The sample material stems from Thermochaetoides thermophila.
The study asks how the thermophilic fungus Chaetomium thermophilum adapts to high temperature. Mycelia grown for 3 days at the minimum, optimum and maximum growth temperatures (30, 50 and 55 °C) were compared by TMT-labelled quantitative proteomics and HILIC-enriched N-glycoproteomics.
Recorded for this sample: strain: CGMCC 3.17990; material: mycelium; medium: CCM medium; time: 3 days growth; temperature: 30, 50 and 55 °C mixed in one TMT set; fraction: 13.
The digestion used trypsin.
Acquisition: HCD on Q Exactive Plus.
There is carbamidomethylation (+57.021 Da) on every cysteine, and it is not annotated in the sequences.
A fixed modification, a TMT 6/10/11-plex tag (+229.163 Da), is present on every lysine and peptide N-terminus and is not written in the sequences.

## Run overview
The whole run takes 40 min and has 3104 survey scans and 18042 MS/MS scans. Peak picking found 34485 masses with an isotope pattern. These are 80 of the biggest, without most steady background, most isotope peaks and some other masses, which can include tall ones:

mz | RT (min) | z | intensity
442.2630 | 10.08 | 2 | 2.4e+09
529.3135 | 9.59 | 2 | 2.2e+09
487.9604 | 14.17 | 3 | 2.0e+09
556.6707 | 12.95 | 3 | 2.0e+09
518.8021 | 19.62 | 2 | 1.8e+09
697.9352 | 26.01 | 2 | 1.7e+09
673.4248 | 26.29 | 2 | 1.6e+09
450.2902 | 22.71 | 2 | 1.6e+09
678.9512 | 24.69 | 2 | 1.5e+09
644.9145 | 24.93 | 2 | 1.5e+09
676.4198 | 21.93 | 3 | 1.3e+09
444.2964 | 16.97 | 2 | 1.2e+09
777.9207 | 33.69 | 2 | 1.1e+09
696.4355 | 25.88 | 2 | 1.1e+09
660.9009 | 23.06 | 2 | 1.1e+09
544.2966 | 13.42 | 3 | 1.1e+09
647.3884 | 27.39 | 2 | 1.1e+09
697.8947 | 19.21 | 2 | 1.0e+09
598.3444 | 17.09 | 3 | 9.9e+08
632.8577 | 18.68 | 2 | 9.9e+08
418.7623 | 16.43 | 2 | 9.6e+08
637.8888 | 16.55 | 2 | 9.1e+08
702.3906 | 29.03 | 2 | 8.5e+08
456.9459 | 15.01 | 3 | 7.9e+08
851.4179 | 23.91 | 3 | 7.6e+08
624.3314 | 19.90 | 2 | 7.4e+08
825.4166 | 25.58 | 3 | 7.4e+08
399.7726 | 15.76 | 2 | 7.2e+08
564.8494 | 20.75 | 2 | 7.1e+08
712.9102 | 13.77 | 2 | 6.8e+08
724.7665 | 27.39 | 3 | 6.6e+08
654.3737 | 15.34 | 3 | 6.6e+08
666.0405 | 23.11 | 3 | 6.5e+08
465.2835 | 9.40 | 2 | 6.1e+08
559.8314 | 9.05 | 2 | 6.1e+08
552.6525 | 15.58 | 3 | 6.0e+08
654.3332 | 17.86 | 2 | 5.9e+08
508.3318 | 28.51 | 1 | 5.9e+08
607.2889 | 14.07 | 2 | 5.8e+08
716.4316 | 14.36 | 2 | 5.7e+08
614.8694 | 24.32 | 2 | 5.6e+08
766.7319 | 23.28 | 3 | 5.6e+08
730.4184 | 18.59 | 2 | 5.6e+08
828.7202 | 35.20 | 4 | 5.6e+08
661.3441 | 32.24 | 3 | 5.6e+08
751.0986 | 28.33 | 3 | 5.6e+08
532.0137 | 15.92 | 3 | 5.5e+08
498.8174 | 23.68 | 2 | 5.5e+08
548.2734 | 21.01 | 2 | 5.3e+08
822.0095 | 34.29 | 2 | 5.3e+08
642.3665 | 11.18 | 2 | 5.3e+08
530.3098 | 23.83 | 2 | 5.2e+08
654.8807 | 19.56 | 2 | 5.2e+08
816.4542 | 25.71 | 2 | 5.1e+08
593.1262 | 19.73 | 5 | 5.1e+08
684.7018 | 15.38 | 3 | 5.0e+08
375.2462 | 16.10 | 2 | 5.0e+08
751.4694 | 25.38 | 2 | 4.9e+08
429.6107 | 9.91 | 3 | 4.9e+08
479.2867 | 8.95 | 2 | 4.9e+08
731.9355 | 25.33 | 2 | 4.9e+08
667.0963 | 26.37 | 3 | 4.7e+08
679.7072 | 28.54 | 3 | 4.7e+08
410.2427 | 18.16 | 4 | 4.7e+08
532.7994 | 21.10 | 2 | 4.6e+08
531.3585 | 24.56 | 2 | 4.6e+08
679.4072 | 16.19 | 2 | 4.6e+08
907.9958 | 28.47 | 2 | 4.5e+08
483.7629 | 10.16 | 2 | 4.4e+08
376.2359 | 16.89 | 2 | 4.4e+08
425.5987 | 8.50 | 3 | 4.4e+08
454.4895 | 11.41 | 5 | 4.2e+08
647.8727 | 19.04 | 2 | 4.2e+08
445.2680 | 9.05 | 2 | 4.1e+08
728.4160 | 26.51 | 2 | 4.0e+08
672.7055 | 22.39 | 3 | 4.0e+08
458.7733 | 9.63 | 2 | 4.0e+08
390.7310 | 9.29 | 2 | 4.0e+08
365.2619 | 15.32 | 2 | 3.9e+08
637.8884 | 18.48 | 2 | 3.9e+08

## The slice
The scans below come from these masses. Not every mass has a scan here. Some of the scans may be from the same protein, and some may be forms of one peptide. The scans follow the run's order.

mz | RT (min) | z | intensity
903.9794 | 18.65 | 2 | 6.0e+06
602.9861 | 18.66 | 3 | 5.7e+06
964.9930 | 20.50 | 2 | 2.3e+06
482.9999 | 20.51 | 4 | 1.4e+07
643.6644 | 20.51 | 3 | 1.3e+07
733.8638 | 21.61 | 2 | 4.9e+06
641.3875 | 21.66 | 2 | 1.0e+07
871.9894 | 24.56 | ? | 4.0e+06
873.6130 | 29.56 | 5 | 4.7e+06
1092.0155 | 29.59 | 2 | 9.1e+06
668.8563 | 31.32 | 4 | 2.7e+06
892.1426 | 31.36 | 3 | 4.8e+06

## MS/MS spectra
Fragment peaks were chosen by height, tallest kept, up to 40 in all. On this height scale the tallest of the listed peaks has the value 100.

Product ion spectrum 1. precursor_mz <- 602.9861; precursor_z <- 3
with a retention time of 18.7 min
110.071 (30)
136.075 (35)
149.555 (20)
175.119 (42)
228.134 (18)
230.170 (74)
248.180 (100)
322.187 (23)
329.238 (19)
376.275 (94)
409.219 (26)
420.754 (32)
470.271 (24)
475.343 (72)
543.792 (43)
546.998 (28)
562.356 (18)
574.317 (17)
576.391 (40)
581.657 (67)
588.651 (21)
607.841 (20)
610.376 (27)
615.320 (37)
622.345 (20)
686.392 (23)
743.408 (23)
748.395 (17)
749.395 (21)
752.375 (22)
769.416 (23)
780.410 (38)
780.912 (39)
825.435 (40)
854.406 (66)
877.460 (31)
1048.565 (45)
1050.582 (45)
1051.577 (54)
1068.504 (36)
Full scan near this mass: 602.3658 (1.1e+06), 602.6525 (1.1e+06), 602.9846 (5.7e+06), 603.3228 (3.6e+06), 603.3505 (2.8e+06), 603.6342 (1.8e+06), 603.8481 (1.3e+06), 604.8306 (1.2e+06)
Candidates, best first:
  GYTTSDVDYTVK	good
Source protein: Alkaline phosphatase (CTHT_0001280, G0RZ10, Chaetomium thermophilum)
Fragment matches: 376.275 = y1; 475.343 = y2; 576.391 = y3; 854.406 = b6; 1068.504 = b8; 752.375 = y11-NH3++; 136.075 = imm(Y); 230.170 = cleaved tag

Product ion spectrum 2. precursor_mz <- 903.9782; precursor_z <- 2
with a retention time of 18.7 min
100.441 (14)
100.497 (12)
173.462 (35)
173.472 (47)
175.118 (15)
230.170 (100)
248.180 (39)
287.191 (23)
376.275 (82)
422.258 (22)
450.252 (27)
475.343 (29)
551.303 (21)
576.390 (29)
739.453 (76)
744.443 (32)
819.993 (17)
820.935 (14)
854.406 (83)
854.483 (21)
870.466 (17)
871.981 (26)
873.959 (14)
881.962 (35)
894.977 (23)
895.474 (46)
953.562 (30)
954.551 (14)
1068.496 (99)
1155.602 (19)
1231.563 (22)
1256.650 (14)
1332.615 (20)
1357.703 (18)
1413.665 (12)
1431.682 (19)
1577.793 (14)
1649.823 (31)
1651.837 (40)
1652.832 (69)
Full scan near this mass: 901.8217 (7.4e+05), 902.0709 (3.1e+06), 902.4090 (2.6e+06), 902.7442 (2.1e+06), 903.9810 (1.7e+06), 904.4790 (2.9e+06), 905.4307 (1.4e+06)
Same neutral mass as scan 1, at another charge and at about the same time. The peaks in common include that scan's b6, b8, y1, y2 and y3.
Candidates, best first:
  GYTTSDVDYTVK	firm
Source protein: Alkaline phosphatase (CTHT_0001280, G0RZ10, Chaetomium thermophilum)
Fragment matches: 376.275 = y1; 475.343 = y2; 576.390 = y3; 739.453 = y4; 854.483 = y5; 1155.602 = y8; 1256.650 = y9; 1357.703 = y10; 287.191 = b1; 450.252 = b2; 551.303 = b3; 854.406 = b6; 1068.496 = b8; 1231.563 = b9; 1332.615 = b10; 1431.682 = b11; 1413.665 = b11-H2O; 422.258 = a2; 894.977 = precursor-H2O++; 230.170 = cleaved tag; 895.474 = precursor-H2O++ 13C

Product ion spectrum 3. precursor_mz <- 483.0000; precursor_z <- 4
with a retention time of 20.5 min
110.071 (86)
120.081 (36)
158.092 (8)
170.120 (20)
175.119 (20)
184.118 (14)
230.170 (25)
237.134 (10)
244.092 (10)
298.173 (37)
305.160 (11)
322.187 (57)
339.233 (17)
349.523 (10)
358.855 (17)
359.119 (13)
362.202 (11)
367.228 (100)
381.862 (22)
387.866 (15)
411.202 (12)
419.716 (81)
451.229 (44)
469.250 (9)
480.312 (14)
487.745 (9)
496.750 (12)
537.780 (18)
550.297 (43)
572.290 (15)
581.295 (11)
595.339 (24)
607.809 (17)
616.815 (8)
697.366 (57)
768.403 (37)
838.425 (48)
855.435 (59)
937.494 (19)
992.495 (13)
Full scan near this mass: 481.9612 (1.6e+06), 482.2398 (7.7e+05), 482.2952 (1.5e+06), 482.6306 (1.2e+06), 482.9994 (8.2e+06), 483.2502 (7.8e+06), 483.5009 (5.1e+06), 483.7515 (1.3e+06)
Candidates, best first:
  HIDQDVHSAFVEFR	firm
Source protein: Uncharacterized protein (CTHT_0055930, G0SC49, Chaetomium thermophilum)
Fragment matches: 175.119 = y1; 322.187 = y2; 451.229 = y3; 550.297 = y4; 697.366 = y5; 768.403 = y6; 855.435 = y7; 992.495 = y8; 496.750 = y8++; 367.228 = b1; 184.118 = b1++; 480.312 = b2; 595.339 = b3; 298.173 = b3++; 362.202 = b4++; 838.425 = b5; 419.716 = b5++; 937.494 = b6; 469.250 = b6++; 537.780 = b7++; 358.855 = b7+++; 581.295 = b8++; 387.866 = b8+++; 616.815 = b9++; 158.092 = y1-NH3; 305.160 = y2-NH3; 487.745 = y8-H2O++; 411.202 = b5-NH3++; 572.290 = b8-H2O++; 607.809 = b9-H2O++; 339.233 = a1; 237.134 = internal VH; 244.092 = internal DQ; 359.119 = internal DQD; 110.071 = imm(H); 120.081 = imm(F); 230.170 = cleaved tag

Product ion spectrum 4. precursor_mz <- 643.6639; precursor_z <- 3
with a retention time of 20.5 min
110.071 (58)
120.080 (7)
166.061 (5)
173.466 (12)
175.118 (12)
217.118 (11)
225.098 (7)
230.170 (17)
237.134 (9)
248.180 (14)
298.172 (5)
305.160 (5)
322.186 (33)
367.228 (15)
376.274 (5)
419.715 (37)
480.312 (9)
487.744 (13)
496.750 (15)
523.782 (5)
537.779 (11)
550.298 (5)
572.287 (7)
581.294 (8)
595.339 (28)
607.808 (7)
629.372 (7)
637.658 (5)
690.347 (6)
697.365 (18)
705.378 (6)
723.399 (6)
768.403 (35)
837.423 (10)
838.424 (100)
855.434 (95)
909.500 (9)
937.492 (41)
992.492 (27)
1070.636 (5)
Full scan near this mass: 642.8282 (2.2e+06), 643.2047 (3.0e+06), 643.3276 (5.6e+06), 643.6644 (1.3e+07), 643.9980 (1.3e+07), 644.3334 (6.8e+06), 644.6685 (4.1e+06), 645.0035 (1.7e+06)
Same neutral mass as scan 3, at another charge and at about the same time. Shared peaks include that scan's y1, y2, y4, y5, y6, y7, y8 and y8++.
Candidates, best first:
  HIDQDVHSAFVEFR	firm
Source protein: Uncharacterized protein (CTHT_0055930, G0SC49, Chaetomium thermophilum)
Fragment matches: 175.118 = y1; 322.186 = y2; 550.298 = y4; 697.365 = y5; 768.403 = y6; 855.434 = y7; 992.492 = y8; 496.750 = y8++; 367.228 = b1; 480.312 = b2; 595.339 = b3; 298.172 = b3++; 723.399 = b4; 838.424 = b5; 419.715 = b5++; 937.492 = b6; 537.779 = b7++; 581.294 = b8++; 690.347 = b10++; 305.160 = y2-NH3; 837.423 = y7-H2O; 487.744 = y8-H2O++; 572.287 = b8-H2O++; 607.808 = b9-H2O++; 909.500 = a6; 637.658 = precursor-H2O+++; 225.098 = internal HS; 237.134 = internal VH; 110.071 = imm(H); 120.080 = imm(F); 230.170 = cleaved tag

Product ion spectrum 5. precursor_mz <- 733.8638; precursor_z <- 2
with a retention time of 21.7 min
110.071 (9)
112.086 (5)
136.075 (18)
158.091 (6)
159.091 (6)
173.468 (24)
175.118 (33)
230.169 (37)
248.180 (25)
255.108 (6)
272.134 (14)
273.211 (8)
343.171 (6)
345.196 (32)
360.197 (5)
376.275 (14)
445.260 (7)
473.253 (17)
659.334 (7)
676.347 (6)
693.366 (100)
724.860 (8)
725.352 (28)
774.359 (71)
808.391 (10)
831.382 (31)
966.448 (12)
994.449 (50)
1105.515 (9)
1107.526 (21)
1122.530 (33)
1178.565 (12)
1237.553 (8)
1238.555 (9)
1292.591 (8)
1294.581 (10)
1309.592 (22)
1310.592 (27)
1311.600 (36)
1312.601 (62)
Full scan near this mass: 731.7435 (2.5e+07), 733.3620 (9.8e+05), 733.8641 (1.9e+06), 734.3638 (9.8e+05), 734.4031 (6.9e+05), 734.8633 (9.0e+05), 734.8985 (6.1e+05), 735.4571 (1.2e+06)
Candidates, best first:
  DQWDGYLANR	firm
Source protein: Alkaline phosphatase (CTHT_0001280, G0RZ10, Chaetomium thermophilum)
Fragment matches: 175.118 = y1; 360.197 = y3; 693.366 = y6; 808.391 = y7; 1122.530 = y9; 345.196 = b1; 473.253 = b2; 659.334 = b3; 774.359 = b4; 831.382 = b5; 994.449 = b6; 1107.526 = b7; 1178.565 = b8; 158.091 = y1-NH3; 272.134 = y2-NH3; 343.171 = y3-NH3; 445.260 = a2; 966.448 = a6; 724.860 = precursor-H2O++; 725.352 = precursor-NH3++; 112.086 = imm(R-NH3); 136.075 = imm(Y); 159.091 = imm(W); 230.169 = cleaved tag

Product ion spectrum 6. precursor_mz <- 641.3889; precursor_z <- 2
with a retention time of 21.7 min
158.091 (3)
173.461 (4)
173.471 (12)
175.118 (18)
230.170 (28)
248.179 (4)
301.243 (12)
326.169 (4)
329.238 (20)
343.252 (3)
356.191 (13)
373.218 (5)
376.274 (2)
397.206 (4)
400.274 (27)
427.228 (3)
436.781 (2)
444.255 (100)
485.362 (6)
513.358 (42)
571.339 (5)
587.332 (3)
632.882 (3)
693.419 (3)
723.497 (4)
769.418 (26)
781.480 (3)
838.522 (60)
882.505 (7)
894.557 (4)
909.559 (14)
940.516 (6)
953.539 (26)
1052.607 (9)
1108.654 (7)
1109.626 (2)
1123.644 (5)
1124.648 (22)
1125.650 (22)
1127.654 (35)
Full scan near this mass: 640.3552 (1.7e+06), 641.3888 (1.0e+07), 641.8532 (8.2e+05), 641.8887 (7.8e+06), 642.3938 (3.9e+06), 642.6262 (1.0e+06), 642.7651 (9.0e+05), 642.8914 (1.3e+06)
Candidates, best first:
  VALPIDAPTR	firm
Source protein: Cell division control protein 73 C-terminal domain-containing protein (CTHT_0033180, G0S5J5, Chaetomium thermophilum)
Fragment matches: 175.118 = y1; 373.218 = y3; 444.255 = y4; 769.418 = y7; 882.505 = y8; 953.539 = y9; 329.238 = b1; 400.274 = b2; 513.358 = b3; 723.497 = b5; 838.522 = b6; 909.559 = b7; 158.091 = y1-NH3; 356.191 = y3-NH3; 427.228 = y4-NH3; 301.243 = a1; 485.362 = a3; 632.882 = precursor-NH3++; 326.169 = internal PID; 397.206 = internal PIDA; 230.170 = cleaved tag
Another precursor seems to contribute: LGGNPILVDR (2+, m/z 641.89): 571.339 = b4; 781.480 = b6; 894.557 = b7; 940.516 = y9; 1108.654 = b9

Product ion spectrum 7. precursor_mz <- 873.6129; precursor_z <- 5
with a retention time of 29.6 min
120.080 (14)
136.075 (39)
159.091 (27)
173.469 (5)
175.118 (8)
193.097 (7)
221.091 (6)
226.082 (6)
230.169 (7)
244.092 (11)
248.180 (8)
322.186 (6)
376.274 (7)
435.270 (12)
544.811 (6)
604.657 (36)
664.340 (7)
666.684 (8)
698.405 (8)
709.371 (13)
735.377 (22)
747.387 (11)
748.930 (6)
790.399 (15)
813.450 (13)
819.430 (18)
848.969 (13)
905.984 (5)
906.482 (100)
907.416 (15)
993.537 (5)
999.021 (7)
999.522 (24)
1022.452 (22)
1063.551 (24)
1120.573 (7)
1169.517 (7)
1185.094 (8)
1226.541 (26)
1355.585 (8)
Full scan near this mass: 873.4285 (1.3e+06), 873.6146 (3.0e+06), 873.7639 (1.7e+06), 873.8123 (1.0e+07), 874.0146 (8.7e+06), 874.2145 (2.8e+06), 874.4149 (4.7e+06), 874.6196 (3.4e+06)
Candidates, best first:
  LHSHDIRPPITEADWQNEVSAYGYEGFDGDANDLFR	firm
Source protein: Dolichyl-phosphate-mannose--protein mannosyltransferase (CTHT_0011540, G0S0X1, Chaetomium thermophilum)
Fragment matches: 175.118 = y1; 322.186 = y2; 435.270 = y3; 664.340 = y5; 735.377 = y6; 1022.452 = y9; 1169.517 = y10; 1226.541 = y11; 1355.585 = y12; 819.430 = b5; 544.811 = b7++; 698.405 = b10++; 748.930 = b11++; 813.450 = b12++; 848.969 = b13++; 906.482 = b14++; 604.657 = b14+++; 999.522 = b15++; 666.684 = b15+++; 1063.551 = b16++; 709.371 = b16+++; 1120.573 = b17++; 747.387 = b17+++; 1185.094 = b18++; 790.399 = b18+++; 193.097 = internal YG-CO; 221.091 = internal YG; 226.082 = internal NE-H2O; 244.092 = internal NE; 120.080 = imm(F); 136.075 = imm(Y); 159.091 = imm(W); 230.169 = cleaved tag

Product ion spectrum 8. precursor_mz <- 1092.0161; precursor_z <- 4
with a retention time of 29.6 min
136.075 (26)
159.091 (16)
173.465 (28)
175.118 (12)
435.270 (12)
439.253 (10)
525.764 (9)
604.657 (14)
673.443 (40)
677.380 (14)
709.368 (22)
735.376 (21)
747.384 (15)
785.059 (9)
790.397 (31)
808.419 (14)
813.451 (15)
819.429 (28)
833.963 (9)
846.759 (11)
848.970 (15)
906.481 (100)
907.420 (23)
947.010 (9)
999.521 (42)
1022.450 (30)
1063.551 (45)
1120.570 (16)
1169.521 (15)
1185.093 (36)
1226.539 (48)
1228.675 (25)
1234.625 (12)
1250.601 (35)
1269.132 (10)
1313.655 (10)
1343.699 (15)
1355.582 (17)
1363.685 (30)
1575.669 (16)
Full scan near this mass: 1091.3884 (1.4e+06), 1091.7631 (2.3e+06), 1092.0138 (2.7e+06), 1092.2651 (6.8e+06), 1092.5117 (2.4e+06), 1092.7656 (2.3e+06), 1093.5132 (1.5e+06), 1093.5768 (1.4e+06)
Candidates, best first:
  LHSHDIRPPITEADWQNEVSAYGYEGFDGDANDLFR selected as M+1	firm
Source protein: Dolichyl-phosphate-mannose--protein mannosyltransferase (CTHT_0011540, G0S0X1, Chaetomium thermophilum)
Fragment matches: 175.118 = y1; 435.270 = y3; 735.376 = y6; 907.420 = y8; 1022.450 = y9; 1169.521 = y10; 1226.539 = y11; 1355.582 = y12; 1575.669 = y14; 819.429 = b5; 813.451 = b12++; 848.970 = b13++; 906.481 = b14++; 604.657 = b14+++; 999.521 = b15++; 1063.551 = b16++; 709.368 = b16+++; 1120.570 = b17++; 747.384 = b17+++; 1185.093 = b18++; 790.397 = b18+++; 1234.625 = b19++; 1313.655 = b21++; 1269.132 = b20-H2O++; 136.075 = imm(Y); 159.091 = imm(W)

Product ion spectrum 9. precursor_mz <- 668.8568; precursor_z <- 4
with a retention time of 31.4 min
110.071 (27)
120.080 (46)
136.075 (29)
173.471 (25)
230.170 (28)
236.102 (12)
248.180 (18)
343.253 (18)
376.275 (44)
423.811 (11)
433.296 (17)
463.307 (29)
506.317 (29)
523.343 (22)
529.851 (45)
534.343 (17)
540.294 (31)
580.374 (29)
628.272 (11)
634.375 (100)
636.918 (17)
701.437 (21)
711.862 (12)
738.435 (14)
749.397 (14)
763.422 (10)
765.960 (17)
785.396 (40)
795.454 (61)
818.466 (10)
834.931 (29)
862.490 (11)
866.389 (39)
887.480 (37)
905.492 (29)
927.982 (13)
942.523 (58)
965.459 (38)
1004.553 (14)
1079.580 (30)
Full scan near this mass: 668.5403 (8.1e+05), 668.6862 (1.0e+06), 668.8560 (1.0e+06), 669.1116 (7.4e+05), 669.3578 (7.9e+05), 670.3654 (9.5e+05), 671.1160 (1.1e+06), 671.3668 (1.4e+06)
Candidates, best first:
  IYQPSSVVFDEVHFGGFASK	firm
Source protein: Dolichyl-phosphate-mannose--protein mannosyltransferase (CTHT_0011540, G0S0X1, Chaetomium thermophilum)
Fragment matches: 376.275 = y1; 463.307 = y2; 534.343 = y3; 738.435 = y5; 795.454 = y6; 942.523 = y7; 1079.580 = y8; 540.294 = y8++; 711.862 = y11++; 785.396 = y12++; 834.931 = y13++; 927.982 = y15++; 343.253 = b1; 506.317 = b2; 634.375 = b3; 818.466 = b5; 905.492 = b6; 1004.553 = b7; 887.480 = b6-H2O; 110.071 = imm(H); 120.080 = imm(F); 136.075 = imm(Y); 230.170 = cleaved tag

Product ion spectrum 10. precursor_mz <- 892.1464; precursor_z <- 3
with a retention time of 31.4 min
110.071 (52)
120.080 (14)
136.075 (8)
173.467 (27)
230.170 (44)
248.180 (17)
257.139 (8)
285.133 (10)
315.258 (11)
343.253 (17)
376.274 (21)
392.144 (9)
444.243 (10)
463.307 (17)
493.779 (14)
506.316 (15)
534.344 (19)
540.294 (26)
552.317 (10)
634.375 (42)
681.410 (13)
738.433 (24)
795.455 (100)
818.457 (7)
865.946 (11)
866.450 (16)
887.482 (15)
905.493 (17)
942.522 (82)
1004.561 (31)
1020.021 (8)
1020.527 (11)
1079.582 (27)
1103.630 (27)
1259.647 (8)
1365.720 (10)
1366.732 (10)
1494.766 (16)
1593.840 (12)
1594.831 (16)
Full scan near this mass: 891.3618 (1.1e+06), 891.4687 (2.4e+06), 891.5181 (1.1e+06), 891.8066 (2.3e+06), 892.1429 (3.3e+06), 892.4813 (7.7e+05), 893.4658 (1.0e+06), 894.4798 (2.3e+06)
Candidates, best first:
  IYQPSSVVFDEVHFGGFASK selected as M+2	firm
Source protein: Dolichyl-phosphate-mannose--protein mannosyltransferase (CTHT_0011540, G0S0X1, Chaetomium thermophilum)
Fragment matches: 376.274 = y1; 463.307 = y2; 534.344 = y3; 681.410 = y4; 738.433 = y5; 795.455 = y6; 942.522 = y7; 1079.582 = y8; 540.294 = y8++; 1020.021 = y17++; 343.253 = b1; 506.316 = b2; 634.375 = b3; 818.457 = b5; 905.493 = b6; 1004.561 = b7; 1103.630 = b8; 1365.720 = b10; 1494.766 = b11; 1593.840 = b12; 865.946 = b13++; 887.482 = b6-H2O; 315.258 = a1; 257.139 = internal HF-CO; 285.133 = internal HF; 392.144 = internal FDE; 110.071 = imm(H); 120.080 = imm(F); 136.075 = imm(Y); 230.170 = cleaved tag; 866.450 = b13++ 13C; 1020.527 = y17++ 13C; 1366.732 = b10 13C; 1594.831 = b12 13C

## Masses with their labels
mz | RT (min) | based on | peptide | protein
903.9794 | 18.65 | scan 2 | GYTTSDVDYTVK | Alkaline phosphatase (G0RZ10)
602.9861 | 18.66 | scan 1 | GYTTSDVDYTVK | Alkaline phosphatase (G0RZ10)
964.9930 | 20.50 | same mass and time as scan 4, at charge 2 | HIDQDVHSAFVEFR | Uncharacterized protein (G0SC49)
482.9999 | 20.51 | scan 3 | HIDQDVHSAFVEFR | Uncharacterized protein (G0SC49)
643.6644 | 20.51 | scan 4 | HIDQDVHSAFVEFR | Uncharacterized protein (G0SC49)
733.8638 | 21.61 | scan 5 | DQWDGYLANR | Alkaline phosphatase (G0RZ10)
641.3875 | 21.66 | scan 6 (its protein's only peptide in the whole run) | VALPIDAPTR | Cell division control protein 73 C-terminal domain-containing protein (G0S5J5) (rests on one peptide)
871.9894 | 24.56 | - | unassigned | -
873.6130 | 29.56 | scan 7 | LHSHDIRPPITEADWQNEVSAYGYEGFDGDANDLFR | Dolichyl-phosphate-mannose--protein mannosyltransferase (G0S0X1)
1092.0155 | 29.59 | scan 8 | LHSHDIRPPITEADWQNEVSAYGYEGFDGDANDLFR selected as M+1 | Dolichyl-phosphate-mannose--protein mannosyltransferase (G0S0X1)
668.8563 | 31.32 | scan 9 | IYQPSSVVFDEVHFGGFASK | Dolichyl-phosphate-mannose--protein mannosyltransferase (G0S0X1)
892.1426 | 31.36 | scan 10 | IYQPSSVVFDEVHFGGFASK selected as M+2 | Dolichyl-phosphate-mannose--protein mannosyltransferase (G0S0X1)

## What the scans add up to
- Scans 1, 2 and 5: 2 peptides of Alkaline phosphatase (CTHT_0001280, G0RZ10, Chaetomium thermophilum). These scans cover residues 136-147 and 446-455 of its 617 residues.
- Scans 7, 8, 9 and 10: 2 peptides of Dolichyl-phosphate-mannose--protein mannosyltransferase (CTHT_0011540, G0S0X1, Chaetomium thermophilum). These scans cover residues 74-93 and 434-469 of its 959 residues.